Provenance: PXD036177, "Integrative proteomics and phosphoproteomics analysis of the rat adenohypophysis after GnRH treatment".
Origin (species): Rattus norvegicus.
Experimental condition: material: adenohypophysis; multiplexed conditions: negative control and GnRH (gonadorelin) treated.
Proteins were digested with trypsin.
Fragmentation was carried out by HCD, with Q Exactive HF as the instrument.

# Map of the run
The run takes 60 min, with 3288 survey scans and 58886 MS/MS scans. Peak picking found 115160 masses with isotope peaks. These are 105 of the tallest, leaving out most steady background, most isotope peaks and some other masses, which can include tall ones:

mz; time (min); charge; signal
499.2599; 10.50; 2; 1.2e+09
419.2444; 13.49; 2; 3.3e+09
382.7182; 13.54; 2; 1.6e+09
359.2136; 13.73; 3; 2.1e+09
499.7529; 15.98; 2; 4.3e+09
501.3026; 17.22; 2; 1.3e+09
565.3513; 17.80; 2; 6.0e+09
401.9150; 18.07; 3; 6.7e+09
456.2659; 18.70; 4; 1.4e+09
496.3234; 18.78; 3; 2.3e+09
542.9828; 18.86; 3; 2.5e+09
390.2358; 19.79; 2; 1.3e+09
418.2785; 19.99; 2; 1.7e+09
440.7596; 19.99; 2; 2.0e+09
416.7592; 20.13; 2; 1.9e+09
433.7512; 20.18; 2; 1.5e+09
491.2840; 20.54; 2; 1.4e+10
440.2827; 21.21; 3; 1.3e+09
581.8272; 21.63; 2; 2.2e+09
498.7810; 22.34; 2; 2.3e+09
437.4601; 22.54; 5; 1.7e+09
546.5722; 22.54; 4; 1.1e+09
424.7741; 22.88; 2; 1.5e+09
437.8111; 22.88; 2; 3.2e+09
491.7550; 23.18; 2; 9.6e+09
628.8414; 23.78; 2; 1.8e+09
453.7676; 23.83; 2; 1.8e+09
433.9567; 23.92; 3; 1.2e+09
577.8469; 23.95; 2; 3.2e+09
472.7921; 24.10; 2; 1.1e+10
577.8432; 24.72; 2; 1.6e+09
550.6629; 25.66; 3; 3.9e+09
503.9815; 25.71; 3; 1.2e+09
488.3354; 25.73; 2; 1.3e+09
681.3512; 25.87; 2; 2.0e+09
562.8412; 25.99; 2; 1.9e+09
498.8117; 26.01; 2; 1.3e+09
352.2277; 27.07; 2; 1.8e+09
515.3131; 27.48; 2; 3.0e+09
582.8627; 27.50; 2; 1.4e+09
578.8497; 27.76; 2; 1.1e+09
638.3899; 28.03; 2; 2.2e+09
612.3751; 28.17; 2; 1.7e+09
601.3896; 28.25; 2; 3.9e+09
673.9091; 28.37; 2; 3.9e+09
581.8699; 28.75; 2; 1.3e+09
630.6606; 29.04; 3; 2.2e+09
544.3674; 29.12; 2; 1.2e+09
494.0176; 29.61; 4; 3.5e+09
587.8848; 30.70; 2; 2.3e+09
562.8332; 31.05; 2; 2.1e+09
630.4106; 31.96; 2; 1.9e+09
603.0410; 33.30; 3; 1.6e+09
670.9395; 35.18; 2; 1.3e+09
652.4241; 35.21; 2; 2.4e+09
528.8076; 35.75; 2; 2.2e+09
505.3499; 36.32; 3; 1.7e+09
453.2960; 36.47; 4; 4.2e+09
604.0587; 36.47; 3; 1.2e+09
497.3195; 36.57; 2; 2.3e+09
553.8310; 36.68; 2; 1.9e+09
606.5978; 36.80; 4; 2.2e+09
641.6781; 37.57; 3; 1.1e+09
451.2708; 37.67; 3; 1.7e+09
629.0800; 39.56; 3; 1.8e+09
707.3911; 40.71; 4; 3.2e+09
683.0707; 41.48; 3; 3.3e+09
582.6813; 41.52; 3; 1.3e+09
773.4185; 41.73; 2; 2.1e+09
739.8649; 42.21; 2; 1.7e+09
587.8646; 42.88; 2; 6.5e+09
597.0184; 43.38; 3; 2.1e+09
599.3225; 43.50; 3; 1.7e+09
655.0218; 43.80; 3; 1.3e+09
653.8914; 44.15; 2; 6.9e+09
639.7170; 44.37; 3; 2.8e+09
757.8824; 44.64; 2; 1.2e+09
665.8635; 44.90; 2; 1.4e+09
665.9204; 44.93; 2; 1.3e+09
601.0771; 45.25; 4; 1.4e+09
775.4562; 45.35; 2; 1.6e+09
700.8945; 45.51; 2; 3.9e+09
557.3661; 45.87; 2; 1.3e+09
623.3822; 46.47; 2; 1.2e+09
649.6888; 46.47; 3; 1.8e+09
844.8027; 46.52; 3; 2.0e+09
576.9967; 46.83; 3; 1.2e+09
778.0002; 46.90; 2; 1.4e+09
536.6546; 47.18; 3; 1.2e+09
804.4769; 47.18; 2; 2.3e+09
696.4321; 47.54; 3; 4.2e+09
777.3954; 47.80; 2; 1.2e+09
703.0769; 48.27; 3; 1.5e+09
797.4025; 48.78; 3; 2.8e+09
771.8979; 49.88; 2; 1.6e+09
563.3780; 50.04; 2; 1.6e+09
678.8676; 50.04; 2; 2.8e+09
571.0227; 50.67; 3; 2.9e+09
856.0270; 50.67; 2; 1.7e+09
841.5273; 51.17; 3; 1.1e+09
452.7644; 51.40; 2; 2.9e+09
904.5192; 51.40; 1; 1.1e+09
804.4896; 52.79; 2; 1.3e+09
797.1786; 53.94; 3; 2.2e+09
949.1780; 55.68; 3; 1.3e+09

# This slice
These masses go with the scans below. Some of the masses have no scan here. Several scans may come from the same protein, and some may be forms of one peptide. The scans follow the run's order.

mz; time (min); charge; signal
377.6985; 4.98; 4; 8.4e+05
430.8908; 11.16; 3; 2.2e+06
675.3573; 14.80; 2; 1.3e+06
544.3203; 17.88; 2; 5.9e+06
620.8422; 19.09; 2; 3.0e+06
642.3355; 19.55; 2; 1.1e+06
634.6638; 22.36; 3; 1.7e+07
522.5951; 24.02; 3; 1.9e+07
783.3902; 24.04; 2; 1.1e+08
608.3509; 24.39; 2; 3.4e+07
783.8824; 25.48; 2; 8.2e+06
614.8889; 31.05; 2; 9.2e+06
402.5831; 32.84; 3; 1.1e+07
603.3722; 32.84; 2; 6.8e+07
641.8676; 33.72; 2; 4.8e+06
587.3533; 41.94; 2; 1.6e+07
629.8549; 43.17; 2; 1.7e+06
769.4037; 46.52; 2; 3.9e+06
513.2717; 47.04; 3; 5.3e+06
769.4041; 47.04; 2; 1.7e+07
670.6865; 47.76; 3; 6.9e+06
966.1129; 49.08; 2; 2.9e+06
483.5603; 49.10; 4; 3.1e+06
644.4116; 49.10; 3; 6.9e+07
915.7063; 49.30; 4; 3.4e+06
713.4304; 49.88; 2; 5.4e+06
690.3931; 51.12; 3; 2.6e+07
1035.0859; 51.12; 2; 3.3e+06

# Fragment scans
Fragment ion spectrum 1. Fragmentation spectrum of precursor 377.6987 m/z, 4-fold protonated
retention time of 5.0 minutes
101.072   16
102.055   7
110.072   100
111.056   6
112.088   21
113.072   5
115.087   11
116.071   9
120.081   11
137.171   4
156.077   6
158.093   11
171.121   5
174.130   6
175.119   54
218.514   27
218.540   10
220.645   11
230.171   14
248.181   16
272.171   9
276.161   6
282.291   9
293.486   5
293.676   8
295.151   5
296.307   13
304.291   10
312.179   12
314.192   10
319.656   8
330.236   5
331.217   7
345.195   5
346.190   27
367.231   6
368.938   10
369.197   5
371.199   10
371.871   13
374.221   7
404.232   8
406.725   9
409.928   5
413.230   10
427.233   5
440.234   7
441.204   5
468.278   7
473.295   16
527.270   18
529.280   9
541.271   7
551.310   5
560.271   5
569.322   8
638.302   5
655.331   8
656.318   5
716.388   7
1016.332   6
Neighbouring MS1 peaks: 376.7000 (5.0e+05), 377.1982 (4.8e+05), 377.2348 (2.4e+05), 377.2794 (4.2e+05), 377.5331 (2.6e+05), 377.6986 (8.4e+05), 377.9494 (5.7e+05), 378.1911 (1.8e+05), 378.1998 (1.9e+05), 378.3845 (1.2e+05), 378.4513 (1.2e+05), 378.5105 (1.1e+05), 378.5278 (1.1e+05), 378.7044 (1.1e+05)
Fragment assignments:
y1 175.119
y2 312.179
y3 440.234
y4 527.270
y5 655.331
b1 331.217
b2 468.278
b3 569.322
b4 716.388
b5^2 427.233
y1-NH3 158.093
y2-NH3 295.151
y5-NH3 638.302
y5-NH3^2 319.656
b3-H2O 551.310
b3-H2O^2 276.161
Imm-Q 101.072
Imm-H 110.072
Imm-R-NH3 112.088
Imm-F 120.081
cleaved tag 230.171
Top hit: [+229.1629]-THTFHQSQHR
Match probability: 0.99
From: Periphilin 1 (Pphln1, A0A8I6A7X8)

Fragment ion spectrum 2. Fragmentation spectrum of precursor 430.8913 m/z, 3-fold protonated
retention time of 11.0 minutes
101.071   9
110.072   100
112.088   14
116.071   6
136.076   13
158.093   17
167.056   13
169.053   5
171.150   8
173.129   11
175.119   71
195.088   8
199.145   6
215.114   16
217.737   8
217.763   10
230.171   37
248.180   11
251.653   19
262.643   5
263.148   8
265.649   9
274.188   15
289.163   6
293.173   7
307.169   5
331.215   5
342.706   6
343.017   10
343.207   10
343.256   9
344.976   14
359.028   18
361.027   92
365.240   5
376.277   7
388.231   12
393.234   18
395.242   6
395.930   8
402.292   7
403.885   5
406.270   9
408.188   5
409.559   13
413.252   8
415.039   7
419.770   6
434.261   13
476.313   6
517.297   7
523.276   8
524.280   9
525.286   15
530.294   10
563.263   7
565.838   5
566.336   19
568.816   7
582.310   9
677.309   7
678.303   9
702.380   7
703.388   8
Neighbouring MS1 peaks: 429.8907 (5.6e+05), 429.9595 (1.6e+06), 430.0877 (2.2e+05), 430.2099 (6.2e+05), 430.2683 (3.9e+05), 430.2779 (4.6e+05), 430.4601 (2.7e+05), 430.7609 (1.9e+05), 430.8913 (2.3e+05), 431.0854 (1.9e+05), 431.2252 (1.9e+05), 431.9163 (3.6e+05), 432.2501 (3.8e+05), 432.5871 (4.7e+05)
Fragment assignments:
y1 175.119
y2 289.163
y3 388.231
y4 525.286
y4^2 263.148
y5 582.310
b2 434.261
y1-NH3 158.093
b3-CH4SO 517.297
b5-CH4SO 702.380
a2 406.270
precursor-CH4SO^3 409.559
Imm-Q 101.071
Imm-H 110.072
Imm-R-NH3 112.088
cleaved tag 230.171
Top hit: [+229.1629]-GFM[+15.9949]QGHVNR
Match probability: 0.99
From: ATP-dependent DNA/RNA helicase DHX36 (Dhx36, D4A2Z8)

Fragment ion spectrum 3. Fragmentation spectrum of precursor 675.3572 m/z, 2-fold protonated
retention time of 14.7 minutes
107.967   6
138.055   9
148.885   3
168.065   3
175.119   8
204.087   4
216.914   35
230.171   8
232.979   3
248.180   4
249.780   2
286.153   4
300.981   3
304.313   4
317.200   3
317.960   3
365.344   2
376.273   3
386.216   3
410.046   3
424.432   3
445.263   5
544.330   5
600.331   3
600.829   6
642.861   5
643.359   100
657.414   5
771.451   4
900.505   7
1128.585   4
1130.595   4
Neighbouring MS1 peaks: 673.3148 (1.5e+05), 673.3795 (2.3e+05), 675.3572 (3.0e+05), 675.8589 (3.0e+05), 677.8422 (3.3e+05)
Fragment assignments:
y1 175.119
b1 317.200
b2 445.263
b3 544.330
b4 657.414
b5 771.451
b6 900.505
y2-NH3 286.153
y3-CH4SO 386.216
precursor-CH4SO^2 643.359
cleaved tag 230.171
Top hit: [+229.1629]-SQVINEM[+15.9949]QR
Match probability: 0.99
From: Autophagy protein 5 (Atg5, Q3MQ06)

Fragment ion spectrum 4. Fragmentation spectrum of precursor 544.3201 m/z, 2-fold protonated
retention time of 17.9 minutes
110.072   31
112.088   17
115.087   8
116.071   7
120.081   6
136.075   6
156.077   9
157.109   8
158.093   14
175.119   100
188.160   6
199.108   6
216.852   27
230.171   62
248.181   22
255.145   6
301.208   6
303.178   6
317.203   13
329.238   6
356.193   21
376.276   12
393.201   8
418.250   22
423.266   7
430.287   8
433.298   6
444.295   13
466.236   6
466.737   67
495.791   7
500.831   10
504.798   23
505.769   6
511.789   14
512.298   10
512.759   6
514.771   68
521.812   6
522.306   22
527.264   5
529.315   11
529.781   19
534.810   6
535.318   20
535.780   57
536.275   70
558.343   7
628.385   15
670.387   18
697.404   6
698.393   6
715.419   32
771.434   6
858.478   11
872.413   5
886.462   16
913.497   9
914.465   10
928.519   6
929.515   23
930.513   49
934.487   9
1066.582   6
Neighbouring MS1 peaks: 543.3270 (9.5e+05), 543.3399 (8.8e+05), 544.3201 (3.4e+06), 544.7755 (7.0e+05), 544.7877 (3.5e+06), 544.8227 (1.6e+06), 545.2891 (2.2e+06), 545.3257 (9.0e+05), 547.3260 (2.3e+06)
Fragment assignments:
y1 175.119
y6 670.387
y7 771.434
b1 317.203
b2 418.250
b4 628.385
b5 715.419
y1-H2O 157.109
y1-NH3 158.093
y3-NH3 356.193
b5-H2O 697.404
precursor-H2O^2 535.318
Imm-R-NH3 112.088
cleaved tag 230.171
Top hit: [+229.1629]-STPLSPTR
Match probability: 0.99
From: Prelamin-A/C (Lmna, P48679)

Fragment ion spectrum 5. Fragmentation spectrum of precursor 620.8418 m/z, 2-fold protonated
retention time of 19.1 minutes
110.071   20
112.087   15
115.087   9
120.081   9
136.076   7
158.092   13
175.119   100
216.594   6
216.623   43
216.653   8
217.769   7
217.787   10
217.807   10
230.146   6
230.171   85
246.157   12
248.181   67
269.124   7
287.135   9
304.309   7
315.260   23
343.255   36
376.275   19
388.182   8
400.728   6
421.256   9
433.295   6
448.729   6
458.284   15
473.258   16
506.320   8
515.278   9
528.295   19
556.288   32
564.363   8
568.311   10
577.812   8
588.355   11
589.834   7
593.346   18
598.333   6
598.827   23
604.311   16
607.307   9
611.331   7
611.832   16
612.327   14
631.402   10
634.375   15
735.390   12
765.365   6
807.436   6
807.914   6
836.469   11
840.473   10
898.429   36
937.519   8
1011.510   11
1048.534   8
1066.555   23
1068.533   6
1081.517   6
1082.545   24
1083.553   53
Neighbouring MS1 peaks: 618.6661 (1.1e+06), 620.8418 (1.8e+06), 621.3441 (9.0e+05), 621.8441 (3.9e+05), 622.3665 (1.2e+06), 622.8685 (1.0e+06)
Fragment assignments:
y1 175.119
y5 607.307
y7 898.429
b1 343.255
b2 506.320
b3 634.375
b5 836.469
b6 937.519
b7 1066.555
y1-NH3 158.092
y2-NH3 287.135
y3-NH3 388.182
a1 315.260
precursor-H2O^2 611.832
precursor-NH3^2 612.327
Imm-R-NH3 112.087
Imm-Y 136.076
cleaved tag 230.171
Top hit: [+229.1629]-IYQTTTER
Match probability: 0.98
From: Autophagy protein 5 (Atg5, Q3MQ06)

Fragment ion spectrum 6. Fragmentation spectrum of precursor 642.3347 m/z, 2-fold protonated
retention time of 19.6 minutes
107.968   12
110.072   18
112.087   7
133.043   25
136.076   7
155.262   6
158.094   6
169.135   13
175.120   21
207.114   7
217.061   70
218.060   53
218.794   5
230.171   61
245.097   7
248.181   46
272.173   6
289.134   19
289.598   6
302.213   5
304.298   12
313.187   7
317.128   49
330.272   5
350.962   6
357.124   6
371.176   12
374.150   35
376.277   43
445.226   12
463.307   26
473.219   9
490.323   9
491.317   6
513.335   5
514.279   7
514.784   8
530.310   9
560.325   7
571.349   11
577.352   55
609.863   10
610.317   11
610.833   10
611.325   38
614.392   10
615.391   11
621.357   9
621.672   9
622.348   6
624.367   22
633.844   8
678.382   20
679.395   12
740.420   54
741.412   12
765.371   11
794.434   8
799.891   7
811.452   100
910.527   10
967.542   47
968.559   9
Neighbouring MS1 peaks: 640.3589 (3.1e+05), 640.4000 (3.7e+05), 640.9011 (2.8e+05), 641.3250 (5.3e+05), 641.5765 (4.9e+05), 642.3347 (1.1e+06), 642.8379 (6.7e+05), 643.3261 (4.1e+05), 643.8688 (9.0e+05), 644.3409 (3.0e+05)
Fragment assignments:
y1 376.277
y2 463.307
y3 577.352
y4 740.420
y5 811.452
y6 910.527
y7 967.542
b2 218.060
b3 317.128
b4 374.150
b5 473.219
y3-NH3 560.325
a1 133.043
a3 289.134
a5 445.226
internal-GVGV 313.187
Imm-Y 136.076
cleaved tag 230.171
Top hit: C[+57.0215]GVGVAYNSK[+229.1629]
Match probability: 0.99
From: Neuroendocrine convertase 1 (Pcsk1, P28840) (or a close relative)

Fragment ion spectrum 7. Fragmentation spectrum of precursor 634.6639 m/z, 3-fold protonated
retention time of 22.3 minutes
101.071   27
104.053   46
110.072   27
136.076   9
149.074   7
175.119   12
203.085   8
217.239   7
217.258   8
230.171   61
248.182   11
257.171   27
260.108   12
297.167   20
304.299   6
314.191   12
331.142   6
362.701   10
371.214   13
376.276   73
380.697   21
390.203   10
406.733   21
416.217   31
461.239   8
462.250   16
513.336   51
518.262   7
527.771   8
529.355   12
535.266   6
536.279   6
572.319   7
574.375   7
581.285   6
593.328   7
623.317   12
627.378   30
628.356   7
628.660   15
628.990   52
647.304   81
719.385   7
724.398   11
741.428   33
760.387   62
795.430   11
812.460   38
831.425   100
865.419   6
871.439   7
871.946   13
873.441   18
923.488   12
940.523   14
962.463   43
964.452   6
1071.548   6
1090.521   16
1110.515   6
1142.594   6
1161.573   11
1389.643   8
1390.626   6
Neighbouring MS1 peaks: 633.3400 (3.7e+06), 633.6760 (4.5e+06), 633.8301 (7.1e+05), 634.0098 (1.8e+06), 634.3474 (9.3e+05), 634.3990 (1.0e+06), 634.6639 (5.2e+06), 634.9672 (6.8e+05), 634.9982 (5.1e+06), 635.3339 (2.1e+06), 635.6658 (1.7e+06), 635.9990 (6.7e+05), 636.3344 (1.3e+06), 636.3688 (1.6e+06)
Fragment assignments:
y1 376.276
y2 513.336
y2^2 257.171
y3 627.378
y3^2 314.191
y4 741.428
y4^2 371.214
y5 812.460
y5^2 406.733
y6 940.523
y7 1071.548
y7^2 536.279
y8 1142.594
b1 390.203
b2 461.239
b3 518.262
b4 647.304
b5 760.387
b6 831.425
b7 962.463
b8 1090.521
b11 1389.643
y4-NH3 724.398
y4-NH3^2 362.701
y5-NH3 795.430
y6-NH3 923.488
y6-NH3^2 462.250
y7-NH3^2 527.771
precursor-H2O^3 628.660
precursor-NH3^3 628.990
internal-AM 203.085
internal-MQ 260.108
internal-AMQ 331.142
Imm-Q 101.071
Imm-M 104.053
Imm-H 110.072
cleaved tag 230.171
Top hit: [+229.1629]-C[+57.0215]AGEIAMQANNHK[+229.1629]
Match probability: 0.99
From: Neuroendocrine convertase 1 (Pcsk1, P28840)

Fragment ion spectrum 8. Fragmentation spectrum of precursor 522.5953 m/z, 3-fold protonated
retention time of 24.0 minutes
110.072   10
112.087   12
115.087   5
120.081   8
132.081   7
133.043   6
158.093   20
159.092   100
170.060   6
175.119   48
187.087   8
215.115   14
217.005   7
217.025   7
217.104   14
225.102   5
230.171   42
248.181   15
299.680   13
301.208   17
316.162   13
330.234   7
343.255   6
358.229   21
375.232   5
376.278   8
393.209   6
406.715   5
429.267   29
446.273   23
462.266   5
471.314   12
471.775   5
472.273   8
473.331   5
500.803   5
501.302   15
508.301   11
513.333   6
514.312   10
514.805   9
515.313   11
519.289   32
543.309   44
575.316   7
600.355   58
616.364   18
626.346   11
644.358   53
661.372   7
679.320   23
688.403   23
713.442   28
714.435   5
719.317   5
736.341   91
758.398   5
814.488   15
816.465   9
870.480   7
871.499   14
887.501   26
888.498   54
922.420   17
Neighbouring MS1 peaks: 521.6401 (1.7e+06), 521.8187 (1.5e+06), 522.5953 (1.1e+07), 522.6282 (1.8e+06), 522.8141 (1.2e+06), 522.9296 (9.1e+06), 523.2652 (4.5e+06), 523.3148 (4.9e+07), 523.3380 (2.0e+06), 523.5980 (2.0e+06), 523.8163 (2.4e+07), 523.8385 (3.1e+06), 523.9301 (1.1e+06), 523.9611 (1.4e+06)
Fragment assignments:
y1 175.119
y3 375.232
y4 462.266
y5 519.289
y6 679.320
y7 736.341
y8 922.420
b1 301.208
b2 429.267
b3 543.309
b4 644.358
y1-NH3 158.093
y7-NH3 719.317
b4-H2O 626.346
a3 515.313
a4 616.364
Imm-R-NH3 112.087
Imm-C(cam) 133.043
Imm-W 159.092
cleaved tag 230.171
Top hit: [+229.1629]-AQNTWGC[+57.0215]GSSLR
Match probability: 0.99
From: a variant or close relative of Prelamin-A/C (Lmna, P48679)

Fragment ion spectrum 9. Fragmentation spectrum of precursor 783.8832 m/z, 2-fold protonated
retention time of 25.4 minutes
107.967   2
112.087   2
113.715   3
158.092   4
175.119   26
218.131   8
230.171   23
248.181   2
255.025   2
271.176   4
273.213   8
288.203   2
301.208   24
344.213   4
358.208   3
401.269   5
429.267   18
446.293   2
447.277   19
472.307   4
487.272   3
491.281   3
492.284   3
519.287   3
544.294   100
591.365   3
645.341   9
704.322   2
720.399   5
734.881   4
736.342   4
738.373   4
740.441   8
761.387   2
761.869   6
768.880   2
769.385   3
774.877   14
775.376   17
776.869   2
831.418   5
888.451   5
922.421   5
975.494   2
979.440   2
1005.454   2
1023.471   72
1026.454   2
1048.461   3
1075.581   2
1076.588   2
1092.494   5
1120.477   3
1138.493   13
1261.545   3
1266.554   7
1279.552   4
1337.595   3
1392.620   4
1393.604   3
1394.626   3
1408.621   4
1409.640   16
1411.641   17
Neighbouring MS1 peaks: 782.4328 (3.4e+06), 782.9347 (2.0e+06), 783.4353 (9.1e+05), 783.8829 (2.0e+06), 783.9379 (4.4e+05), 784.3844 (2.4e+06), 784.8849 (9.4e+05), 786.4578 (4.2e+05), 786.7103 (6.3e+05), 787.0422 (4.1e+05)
Relative to scan 8, this peptide measures about 0.99 Da heavier. Shared peaks include scan 8's b1, b2, y1, y5, y7 and y8. Moved by the same mass: scan 8's b3 to 544.294, b4 to 645.341.
Fragment assignments:
y1 175.119
y2 288.203
y5 519.287
y7 736.342
y8 922.421
y9 1023.471
y10 1138.493
y11 1266.554
b1 301.208
b2 429.267
b3 544.294
b4 645.341
b5 831.418
b6 888.451
b10 1279.552
y1-NH3 158.092
y2-NH3 271.176
y3-NH3 358.208
y9-H2O 1005.454
y10-H2O 1120.477
b10-H2O 1261.545
a1 273.213
a2 401.269
precursor-H2O^2 774.877
precursor-NH3^2 775.376
Imm-R-NH3 112.087
cleaved tag 230.171
Top hit: [+229.1629]-AQN[+0.9840]TWGC[+57.0215]GSSLR
Match probability: 0.99
From: a variant or close relative of Prelamin-A/C (Lmna, P48679)

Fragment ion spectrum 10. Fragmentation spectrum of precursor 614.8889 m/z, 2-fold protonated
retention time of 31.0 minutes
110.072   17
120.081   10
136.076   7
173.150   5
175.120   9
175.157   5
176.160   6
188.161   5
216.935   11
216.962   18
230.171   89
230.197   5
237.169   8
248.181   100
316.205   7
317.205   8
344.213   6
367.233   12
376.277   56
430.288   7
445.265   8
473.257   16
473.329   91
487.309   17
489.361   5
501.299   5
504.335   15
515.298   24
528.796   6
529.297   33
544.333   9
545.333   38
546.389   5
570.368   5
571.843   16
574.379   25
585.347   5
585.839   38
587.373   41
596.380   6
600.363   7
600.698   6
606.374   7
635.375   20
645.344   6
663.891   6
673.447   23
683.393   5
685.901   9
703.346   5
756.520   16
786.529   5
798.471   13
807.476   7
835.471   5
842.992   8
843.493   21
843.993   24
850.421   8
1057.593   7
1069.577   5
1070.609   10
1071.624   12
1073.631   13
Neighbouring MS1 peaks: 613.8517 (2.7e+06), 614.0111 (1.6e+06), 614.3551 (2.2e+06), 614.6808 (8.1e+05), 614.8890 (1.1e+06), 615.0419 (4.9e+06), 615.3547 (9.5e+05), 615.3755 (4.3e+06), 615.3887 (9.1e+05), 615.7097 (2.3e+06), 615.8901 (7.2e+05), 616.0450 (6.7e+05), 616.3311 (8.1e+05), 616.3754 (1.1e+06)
Fragment assignments:
y1 376.277
y2 489.361
y5 756.520
b1 344.213
b2 473.257
b4 683.393
a2 445.265
precursor-NH3^2 606.374
cleaved tag 230.171
Top hit: [+229.1629]-NEPIGLK[+229.1629]
Match probability: 0.80
Could also be: [+229.1629]-NELGLPK[+229.1629] - 0.10
More than one peptide fits the precursor and some of the fragments.
From: Katanin p80 WD40 repeat-containing subunit B1 (Katnb1, A0A0G2JX20), if the peptide is right

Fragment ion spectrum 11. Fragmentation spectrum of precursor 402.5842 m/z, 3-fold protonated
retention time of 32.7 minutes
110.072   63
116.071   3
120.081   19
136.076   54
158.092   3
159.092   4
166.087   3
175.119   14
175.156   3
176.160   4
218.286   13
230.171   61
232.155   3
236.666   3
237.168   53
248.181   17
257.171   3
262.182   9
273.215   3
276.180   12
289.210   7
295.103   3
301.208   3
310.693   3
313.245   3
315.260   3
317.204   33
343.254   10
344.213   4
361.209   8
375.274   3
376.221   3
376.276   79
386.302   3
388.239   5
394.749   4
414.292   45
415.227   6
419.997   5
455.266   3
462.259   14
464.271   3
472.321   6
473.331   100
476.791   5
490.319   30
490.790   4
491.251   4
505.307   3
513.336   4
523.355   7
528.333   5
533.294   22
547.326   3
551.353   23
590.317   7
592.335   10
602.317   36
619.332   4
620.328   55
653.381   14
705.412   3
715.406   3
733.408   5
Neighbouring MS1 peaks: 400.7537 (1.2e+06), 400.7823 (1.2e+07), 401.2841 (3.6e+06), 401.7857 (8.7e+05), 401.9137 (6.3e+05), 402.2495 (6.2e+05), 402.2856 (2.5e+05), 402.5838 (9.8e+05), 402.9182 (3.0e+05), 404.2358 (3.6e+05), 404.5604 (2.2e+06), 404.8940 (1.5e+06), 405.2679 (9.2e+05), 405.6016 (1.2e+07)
Fragment assignments:
y1 376.276
y2 473.331
y2^2 237.168
b1 361.209
b2 462.259
b3 533.294
b4 620.328
b5 733.408
b4-H2O 602.317
b5-H2O 715.406
a3 505.307
a4 592.335
cleaved tag 230.171
Top hit: [+229.1629]-MTASLPK[+229.1629]
Match probability: 0.98
From: Neuroendocrine convertase 1 (Pcsk1, P28840)

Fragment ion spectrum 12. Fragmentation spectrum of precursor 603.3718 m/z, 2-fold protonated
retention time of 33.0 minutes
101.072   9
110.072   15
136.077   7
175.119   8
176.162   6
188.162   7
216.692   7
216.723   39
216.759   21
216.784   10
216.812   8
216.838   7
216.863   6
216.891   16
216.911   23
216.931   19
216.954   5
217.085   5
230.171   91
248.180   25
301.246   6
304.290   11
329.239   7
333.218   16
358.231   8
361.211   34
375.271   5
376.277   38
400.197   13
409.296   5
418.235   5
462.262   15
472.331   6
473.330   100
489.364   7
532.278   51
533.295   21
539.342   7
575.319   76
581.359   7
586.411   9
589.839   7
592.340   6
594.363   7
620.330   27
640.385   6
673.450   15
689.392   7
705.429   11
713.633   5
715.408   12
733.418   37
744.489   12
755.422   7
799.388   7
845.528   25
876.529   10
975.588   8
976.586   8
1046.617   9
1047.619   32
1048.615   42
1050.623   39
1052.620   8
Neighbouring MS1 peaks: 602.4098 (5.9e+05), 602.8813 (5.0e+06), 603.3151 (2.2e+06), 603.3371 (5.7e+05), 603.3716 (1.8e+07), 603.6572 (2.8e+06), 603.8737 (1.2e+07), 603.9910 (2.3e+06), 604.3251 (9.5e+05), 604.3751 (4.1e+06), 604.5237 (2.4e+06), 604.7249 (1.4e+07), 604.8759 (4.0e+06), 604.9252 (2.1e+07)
Same neutral mass as scan 11, in a different charge state and at about the same time. Recurring here: that scan's b1, b2, b3, b4, b5, y1 and y2.
Fragment assignments:
y1 376.277
y2 473.330
y3 586.411
y4 673.450
y5 744.489
y6 845.528
b1 361.211
b2 462.262
b3 533.295
b4 620.330
b5 733.418
b5-H2O 715.408
a1 333.218
precursor-H2O^2 594.363
cleaved tag 230.171
Top hit: [+229.1629]-MTASLPK[+229.1629]
Match probability: 0.99
From: Neuroendocrine convertase 1 (Pcsk1, P28840)

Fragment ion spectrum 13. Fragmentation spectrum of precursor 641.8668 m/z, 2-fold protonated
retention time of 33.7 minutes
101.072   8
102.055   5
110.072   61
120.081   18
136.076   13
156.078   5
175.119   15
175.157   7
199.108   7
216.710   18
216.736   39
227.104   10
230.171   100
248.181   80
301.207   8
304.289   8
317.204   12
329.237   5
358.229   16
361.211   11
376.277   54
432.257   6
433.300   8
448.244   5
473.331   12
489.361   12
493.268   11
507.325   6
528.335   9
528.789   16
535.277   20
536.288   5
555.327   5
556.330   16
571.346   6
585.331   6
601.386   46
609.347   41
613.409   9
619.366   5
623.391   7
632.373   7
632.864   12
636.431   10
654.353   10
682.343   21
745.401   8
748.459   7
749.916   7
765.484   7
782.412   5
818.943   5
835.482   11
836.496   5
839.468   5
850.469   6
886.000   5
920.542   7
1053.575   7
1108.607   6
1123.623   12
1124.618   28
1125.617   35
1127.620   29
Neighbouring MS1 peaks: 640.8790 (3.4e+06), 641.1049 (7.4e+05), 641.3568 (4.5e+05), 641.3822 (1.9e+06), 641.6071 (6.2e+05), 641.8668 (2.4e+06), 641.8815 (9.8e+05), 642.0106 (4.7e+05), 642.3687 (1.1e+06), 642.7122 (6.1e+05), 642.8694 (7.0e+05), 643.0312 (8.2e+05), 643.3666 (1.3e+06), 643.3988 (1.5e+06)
Fragment assignments:
y1 376.277
y2 433.300
y4 601.386
y5 748.459
y6 835.482
b1 317.204
b2 448.244
b3 535.277
b4 682.343
a4 654.353
precursor-H2O^2 632.864
Imm-F 120.081
cleaved tag 230.171
Top hit: [+229.1629]-SMSFPAGK[+229.1629]
Match probability: 0.99
From: Exosome complex component 10 (Exosc10, D4A1X2)

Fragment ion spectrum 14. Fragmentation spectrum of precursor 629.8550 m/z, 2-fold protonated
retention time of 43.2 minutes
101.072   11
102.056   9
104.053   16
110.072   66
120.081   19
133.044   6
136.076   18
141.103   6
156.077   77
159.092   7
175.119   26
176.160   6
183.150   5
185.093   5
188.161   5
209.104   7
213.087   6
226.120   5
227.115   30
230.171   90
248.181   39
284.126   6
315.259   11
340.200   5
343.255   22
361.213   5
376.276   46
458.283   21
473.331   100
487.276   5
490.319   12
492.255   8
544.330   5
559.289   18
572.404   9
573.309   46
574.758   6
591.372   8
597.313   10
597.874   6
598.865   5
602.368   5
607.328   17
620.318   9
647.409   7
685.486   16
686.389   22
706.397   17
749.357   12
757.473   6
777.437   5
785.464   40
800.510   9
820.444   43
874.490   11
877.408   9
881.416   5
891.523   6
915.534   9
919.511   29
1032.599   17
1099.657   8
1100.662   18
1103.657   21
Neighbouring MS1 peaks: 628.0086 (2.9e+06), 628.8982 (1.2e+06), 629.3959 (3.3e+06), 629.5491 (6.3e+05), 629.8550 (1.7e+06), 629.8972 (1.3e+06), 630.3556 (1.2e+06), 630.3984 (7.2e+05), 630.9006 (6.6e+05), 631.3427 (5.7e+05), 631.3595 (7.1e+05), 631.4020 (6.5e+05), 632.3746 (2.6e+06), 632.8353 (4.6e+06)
Fragment assignments:
y1 156.077
y2 227.115
y3 340.200
b3 607.328
b4 706.397
b5 820.444
b6 919.511
b7 1032.599
y2-H2O 209.104
Imm-E 102.056
Imm-H 110.072
Imm-F 120.081
cleaved tag 230.171
Top hit: [+229.1629]-TFEVNVLAH
Match probability: 0.99
From: Estradiol 17-beta-dehydrogenase 11 (Hsd17b11, Q6AYS8)

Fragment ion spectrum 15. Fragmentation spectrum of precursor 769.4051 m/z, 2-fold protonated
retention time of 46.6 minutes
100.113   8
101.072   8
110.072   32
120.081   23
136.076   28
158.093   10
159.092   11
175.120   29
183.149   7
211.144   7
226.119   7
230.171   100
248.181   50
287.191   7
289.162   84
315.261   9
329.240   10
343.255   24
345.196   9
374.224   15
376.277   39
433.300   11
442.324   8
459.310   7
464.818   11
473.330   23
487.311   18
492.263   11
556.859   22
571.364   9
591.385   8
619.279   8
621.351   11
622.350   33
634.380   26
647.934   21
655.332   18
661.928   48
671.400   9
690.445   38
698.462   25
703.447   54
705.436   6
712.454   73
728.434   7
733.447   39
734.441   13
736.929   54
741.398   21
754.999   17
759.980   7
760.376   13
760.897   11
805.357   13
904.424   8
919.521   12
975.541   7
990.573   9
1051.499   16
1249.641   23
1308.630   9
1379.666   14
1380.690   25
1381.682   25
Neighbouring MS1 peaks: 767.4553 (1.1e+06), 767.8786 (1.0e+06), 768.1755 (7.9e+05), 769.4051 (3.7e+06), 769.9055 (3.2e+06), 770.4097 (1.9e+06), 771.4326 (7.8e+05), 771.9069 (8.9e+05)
Fragment assignments:
y1 175.120
y3 289.162
y7 619.279
y8 805.357
y9 904.424
y10 1051.499
b1 287.191
b2 374.224
b3 487.311
b4 634.380
b5 733.447
b6 919.521
b7 990.573
b10 1249.641
y1-NH3 158.093
a3 459.310
precursor-NH3^2 760.897
Imm-F 120.081
Imm-W 159.092
cleaved tag 230.171
Top hit: [+229.1629]-GSIFVWASGN[+0.9840]GGR
Match probability: 0.99
From: Neuroendocrine convertase 1 (Pcsk1, P28840) (or a close relative)

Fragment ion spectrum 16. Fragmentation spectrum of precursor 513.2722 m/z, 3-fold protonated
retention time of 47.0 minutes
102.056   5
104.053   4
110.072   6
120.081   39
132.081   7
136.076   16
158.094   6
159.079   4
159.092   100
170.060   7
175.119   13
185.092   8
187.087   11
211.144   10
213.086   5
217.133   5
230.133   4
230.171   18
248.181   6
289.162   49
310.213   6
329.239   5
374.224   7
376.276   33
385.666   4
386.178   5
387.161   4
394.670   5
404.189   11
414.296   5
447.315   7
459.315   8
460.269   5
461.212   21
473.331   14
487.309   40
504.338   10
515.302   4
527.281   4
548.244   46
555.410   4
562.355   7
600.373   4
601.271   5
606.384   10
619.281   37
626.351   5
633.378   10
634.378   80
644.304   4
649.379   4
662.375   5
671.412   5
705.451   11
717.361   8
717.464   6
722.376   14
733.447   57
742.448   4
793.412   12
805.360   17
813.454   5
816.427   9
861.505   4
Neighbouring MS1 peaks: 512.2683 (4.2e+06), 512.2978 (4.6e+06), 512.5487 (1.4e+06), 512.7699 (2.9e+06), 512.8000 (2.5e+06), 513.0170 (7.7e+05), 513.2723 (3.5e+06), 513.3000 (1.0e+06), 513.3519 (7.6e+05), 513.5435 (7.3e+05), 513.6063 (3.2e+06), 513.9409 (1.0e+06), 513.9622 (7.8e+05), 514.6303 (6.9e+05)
Same neutral mass as scan 15, in a different charge state and at about the same time. Recurring here: scan 15's b2, b3, b4, b5, y1, y3, y7 and y8.
Fragment assignments:
y1 175.119
y3 289.162
y4 404.189
y5 461.212
y6 548.244
y7 619.281
y8 805.360
b2 374.224
b3 487.309
b4 634.378
b5 733.447
y1-NH3 158.094
y4-H2O 386.178
y4-NH3 387.161
y7-H2O 601.271
y8-NH3^2 394.670
a3 459.315
a4 606.384
a5 705.451
internal-AS 159.079
Imm-F 120.081
Imm-W 159.092
cleaved tag 230.171
Top hit: [+229.1629]-GSIFVWASGN[+0.9840]GGR
Match probability: 0.99
From: Neuroendocrine convertase 1 (Pcsk1, P28840) (or a close relative)

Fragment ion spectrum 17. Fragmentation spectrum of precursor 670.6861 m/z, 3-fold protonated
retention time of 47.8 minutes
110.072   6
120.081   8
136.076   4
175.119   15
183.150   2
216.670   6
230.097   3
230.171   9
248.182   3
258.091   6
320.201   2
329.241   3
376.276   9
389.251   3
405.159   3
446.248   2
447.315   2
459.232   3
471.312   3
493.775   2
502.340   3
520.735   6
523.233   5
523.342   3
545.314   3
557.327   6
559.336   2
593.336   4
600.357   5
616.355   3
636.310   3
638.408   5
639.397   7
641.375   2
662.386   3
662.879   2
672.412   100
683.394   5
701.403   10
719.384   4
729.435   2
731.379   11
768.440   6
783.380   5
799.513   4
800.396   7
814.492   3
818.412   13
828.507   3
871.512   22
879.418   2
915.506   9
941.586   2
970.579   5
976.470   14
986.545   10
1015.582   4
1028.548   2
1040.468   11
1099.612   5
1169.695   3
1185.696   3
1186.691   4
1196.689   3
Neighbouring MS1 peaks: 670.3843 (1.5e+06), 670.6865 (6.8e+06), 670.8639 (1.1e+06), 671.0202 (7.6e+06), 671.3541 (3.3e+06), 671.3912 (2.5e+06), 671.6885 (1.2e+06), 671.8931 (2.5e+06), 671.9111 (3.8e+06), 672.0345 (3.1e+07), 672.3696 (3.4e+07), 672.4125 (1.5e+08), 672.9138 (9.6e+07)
Fragment assignments:
y1 175.119
y5 523.233
y6 636.310
y7 783.380
y9 1040.468
y9^2 520.735
b3 471.312
b4 600.357
b5 701.403
b6 814.492
b7 871.512
b8 970.579
y5-CH4SO 459.232
y7-CH4SO 719.384
y8-CH4SO 879.418
y9-CH4SO 976.470
b5-H2O 683.394
internal-PC[+57.0215]F 405.159
Imm-F 120.081
cleaved tag 230.171
Top hit: [+229.1629]-AAVETLGVPC[+57.0215]FLGGM[+15.9949]SR
Match probability: 0.99
From: 2-hydroxyacyl-CoA lyase 2 (Ilvbl, A6K931)

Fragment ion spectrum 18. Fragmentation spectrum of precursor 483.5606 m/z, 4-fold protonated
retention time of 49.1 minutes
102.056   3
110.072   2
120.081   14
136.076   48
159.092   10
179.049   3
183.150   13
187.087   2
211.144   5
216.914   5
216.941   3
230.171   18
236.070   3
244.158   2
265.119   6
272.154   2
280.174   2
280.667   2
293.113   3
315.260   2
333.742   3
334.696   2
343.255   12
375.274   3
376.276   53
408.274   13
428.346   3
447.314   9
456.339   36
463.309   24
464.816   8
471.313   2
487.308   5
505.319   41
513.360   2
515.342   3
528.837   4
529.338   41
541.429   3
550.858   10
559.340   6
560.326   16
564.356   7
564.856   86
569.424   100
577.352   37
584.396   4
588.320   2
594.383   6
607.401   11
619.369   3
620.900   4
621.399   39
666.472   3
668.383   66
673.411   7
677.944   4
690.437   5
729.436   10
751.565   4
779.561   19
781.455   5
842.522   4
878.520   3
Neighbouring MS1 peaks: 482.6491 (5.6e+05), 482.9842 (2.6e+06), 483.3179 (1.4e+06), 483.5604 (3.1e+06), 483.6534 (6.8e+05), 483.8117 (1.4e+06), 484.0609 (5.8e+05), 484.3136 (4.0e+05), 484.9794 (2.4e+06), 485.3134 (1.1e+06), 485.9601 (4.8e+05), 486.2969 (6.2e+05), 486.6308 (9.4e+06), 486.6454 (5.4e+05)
Fragment assignments:
y1 376.276
y2 463.309
y3 577.352
y4 690.437
b1 343.255
b3^2 408.274
b4^2 464.816
b5^2 529.338
b6^2 564.856
b7^2 621.399
b8^2 677.944
y3-H2O 559.340
y3-NH3 560.326
y3-H2O^2 280.174
y3-NH3^2 280.667
y4-NH3 673.411
a1 315.260
Imm-E 102.056
cleaved tag 230.171
Top hit: [+229.1629]-LK[+229.1629]DLEALLNSK[+229.1629]
Match probability: 0.99
From: Prelamin-A/C (Lmna, P48679)
Probable co-eluting peptide: [+229.1629]-LIIPIYEK[+229.1629], charge 3, m/z 482.98; its peaks: b2 456.339, y2 505.319, b3 569.424, b4 666.472, y3 668.383, b5 779.561, y5 878.520

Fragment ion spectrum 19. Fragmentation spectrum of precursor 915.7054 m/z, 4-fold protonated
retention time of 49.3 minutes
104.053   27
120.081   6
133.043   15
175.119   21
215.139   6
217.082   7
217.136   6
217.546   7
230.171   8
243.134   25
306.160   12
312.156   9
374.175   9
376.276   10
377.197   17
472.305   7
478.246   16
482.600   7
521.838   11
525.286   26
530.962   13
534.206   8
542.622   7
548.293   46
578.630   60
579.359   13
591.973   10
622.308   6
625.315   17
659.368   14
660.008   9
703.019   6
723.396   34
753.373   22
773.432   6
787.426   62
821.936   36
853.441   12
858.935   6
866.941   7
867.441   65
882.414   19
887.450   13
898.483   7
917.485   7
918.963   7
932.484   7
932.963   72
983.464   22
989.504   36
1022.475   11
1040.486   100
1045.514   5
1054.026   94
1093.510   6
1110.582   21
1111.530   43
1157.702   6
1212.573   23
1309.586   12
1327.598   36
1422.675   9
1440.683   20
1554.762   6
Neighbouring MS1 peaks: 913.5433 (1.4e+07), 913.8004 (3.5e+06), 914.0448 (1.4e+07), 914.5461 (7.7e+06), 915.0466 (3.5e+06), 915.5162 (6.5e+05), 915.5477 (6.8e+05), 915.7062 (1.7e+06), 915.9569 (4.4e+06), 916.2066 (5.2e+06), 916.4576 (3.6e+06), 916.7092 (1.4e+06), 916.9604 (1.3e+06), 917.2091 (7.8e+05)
Fragment assignments:
y1 175.119
y2 306.160
y3 377.197
y4 478.246
y5 625.315
y6 753.373
y7 882.414
y8 983.464
y9 1040.486
y10 1111.530
y11 1212.573
y12 1327.598
y13 1440.683
y22^2 1309.586
b4^2 472.305
b5^2 521.838
b6 1157.702
b7^2 659.368
b8^2 723.396
b9^2 787.426
b10^2 867.441
b11^2 932.963
b12^2 989.504
b13^2 1054.026
y9-H2O 1022.475
y10-H2O 1093.510
y13-H2O 1422.675
b10-NH3^2 858.935
b13-NH3^2 1045.514
internal-LE-CO 215.139
internal-DT 217.082
internal-LE 243.134
internal-MLE 374.175
internal-C[+57.0215]MLE 534.206
Imm-M 104.053
Imm-F 120.081
Imm-C(cam) 133.043
cleaved tag 230.171
Top hit: [+229.1629]-K[+229.1629]QVEVDC[+57.0215]QQC[+57.0215]MLEILDTAGTEQFTAMR
Match probability: 0.99
From: Ras-related protein Rap-1A (Rap1a, P62836)

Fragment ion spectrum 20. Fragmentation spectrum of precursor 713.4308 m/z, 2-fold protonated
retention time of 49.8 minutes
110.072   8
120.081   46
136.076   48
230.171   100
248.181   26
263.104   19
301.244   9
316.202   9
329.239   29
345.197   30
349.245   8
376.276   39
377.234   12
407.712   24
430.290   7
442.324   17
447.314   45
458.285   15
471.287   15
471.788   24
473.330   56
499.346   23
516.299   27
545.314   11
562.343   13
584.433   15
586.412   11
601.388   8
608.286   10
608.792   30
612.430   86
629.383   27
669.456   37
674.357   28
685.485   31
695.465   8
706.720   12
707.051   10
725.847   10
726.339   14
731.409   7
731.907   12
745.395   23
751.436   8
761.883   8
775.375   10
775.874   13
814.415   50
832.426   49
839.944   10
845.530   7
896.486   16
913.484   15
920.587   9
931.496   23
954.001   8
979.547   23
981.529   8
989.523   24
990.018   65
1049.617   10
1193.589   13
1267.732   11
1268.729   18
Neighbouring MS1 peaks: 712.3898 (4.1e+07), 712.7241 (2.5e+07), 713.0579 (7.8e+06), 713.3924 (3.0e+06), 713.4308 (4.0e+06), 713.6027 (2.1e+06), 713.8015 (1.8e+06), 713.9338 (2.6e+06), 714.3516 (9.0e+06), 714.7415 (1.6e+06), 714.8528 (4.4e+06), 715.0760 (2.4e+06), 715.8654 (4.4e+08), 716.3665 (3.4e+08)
Fragment assignments:
y1 376.276
y2 447.314
y3 562.343
y6 845.530
y8 1049.617
b1 377.234
b5 751.436
b7 979.547
y2-NH3 430.290
y3-NH3 545.314
a1 349.245
Imm-F 120.081
cleaved tag 230.171
Top hit: [+229.1629]-FGFGLLN[+0.9840]AK[+229.1629]
Match probability: 0.99
From: Neuroendocrine convertase 1 (Pcsk1, P28840)

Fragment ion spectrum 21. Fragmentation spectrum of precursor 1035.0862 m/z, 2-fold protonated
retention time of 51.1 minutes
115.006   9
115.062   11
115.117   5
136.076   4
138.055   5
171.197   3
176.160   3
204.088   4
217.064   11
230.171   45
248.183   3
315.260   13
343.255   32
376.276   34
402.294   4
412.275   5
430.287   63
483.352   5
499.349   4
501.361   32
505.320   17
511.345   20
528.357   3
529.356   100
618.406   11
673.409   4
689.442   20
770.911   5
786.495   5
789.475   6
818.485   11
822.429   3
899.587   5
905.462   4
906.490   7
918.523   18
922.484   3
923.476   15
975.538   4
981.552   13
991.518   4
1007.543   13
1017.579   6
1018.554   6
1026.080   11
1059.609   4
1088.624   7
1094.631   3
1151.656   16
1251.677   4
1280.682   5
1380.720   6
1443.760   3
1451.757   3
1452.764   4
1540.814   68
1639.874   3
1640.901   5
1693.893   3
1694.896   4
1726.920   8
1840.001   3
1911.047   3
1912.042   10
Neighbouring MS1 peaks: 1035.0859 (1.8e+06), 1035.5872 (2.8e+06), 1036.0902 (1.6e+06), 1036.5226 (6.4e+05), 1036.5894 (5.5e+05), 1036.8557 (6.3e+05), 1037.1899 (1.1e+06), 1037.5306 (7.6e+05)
Fragment assignments:
y1 376.276
y2 505.320
y3 618.406
y4 689.442
y5 818.485
y6 981.552
y7 1094.631
y8 1151.656
y10 1443.760
y11 1540.814
y11^2 770.911
y12 1639.874
y13 1726.920
b1 343.255
b2 430.287
b3 529.356
b5 789.475
b6 918.523
b7 975.538
b8 1088.624
b9 1251.677
b10 1380.720
b11 1451.757
b13 1693.893
b2-H2O 412.275
b3-H2O 511.345
a1 315.260
a2 402.294
a3 501.361
precursor-H2O^2 1026.080
Imm-Y 136.076
cleaved tag 230.171
b11 iso1 1452.764
b13 iso1 1694.896
Top hit: [+229.1629]-LSVPYEGLYEALEK[+229.1629]
Match probability: 0.99
From: Neuroendocrine convertase 1 (Pcsk1, P28840)

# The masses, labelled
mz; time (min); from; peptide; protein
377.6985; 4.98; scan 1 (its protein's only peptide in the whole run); [+229.1629]-THTFHQSQHR; Pphln1 (rests on one peptide)
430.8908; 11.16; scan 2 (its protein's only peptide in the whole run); [+229.1629]-GFM[+15.9949]QGHVNR; Dhx36 (rests on one peptide)
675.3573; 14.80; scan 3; [+229.1629]-SQVINEM[+15.9949]QR; Atg5
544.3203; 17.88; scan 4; [+229.1629]-STPLSPTR; Lmna
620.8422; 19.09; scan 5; [+229.1629]-IYQTTTER; Atg5
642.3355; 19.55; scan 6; C[+57.0215]GVGVAYNSK[+229.1629]; Pcsk1 (or a close relative)
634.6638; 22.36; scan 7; [+229.1629]-C[+57.0215]AGEIAMQANNHK[+229.1629]; Pcsk1
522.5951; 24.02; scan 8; [+229.1629]-AQNTWGC[+57.0215]GSSLR; a variant or close relative of Lmna
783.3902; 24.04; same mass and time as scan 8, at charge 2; [+229.1629]-AQNTWGC[+57.0215]GSSLR; a variant or close relative of Lmna
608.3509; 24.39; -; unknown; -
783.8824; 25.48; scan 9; [+229.1629]-AQN[+0.9840]TWGC[+57.0215]GSSLR; a variant or close relative of Lmna
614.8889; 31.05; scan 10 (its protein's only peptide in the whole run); [+229.1629]-NEPIGLK[+229.1629] (uncertain); Katnb1, if the peptide is right (rests on one peptide)
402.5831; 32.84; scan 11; [+229.1629]-MTASLPK[+229.1629]; Pcsk1
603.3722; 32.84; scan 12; [+229.1629]-MTASLPK[+229.1629]; Pcsk1
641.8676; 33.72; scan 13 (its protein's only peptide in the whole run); [+229.1629]-SMSFPAGK[+229.1629]; Exosc10 (rests on one peptide)
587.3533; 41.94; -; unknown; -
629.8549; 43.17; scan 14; [+229.1629]-TFEVNVLAH; Hsd17b11
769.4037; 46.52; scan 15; [+229.1629]-GSIFVWASGN[+0.9840]GGR; Pcsk1 (or a close relative)
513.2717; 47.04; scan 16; [+229.1629]-GSIFVWASGN[+0.9840]GGR; Pcsk1 (or a close relative)
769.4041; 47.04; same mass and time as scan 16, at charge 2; [+229.1629]-GSIFVWASGN[+0.9840]GGR; Pcsk1 (or a close relative)
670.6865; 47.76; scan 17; [+229.1629]-AAVETLGVPC[+57.0215]FLGGM[+15.9949]SR; Ilvbl
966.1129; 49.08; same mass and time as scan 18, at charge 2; [+229.1629]-LK[+229.1629]DLEALLNSK[+229.1629]; Lmna
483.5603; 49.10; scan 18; [+229.1629]-LK[+229.1629]DLEALLNSK[+229.1629]; Lmna
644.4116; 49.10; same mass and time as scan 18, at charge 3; [+229.1629]-LK[+229.1629]DLEALLNSK[+229.1629]; Lmna
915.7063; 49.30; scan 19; [+229.1629]-K[+229.1629]QVEVDC[+57.0215]QQC[+57.0215]MLEILDTAGTEQFTAMR; Rap1a
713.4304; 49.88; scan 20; [+229.1629]-FGFGLLN[+0.9840]AK[+229.1629]; Pcsk1
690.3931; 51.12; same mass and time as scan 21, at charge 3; [+229.1629]-LSVPYEGLYEALEK[+229.1629]; Pcsk1
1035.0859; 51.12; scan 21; [+229.1629]-LSVPYEGLYEALEK[+229.1629]; Pcsk1

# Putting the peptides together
- Scans 3 and 5: 2 peptides of Autophagy protein 5 (Atg5, Q3MQ06). These scans cover residues 139-147 and 189-196 of its 275 residues.
- Scans 4, 8, 9 and 18: 3 peptides of Prelamin-A/C (Lmna, P48679) or of its close relatives.
- Scans 6, 7, 11, 12, 15, 16, 20 and 21: 6 peptides of Neuroendocrine convertase 1 (Pcsk1, P28840). These scans cover residues 137-143, 212-234, 300-312, 439-447 and 692-705 of its 752 residues. 2 of the peptides could also come from a close relative.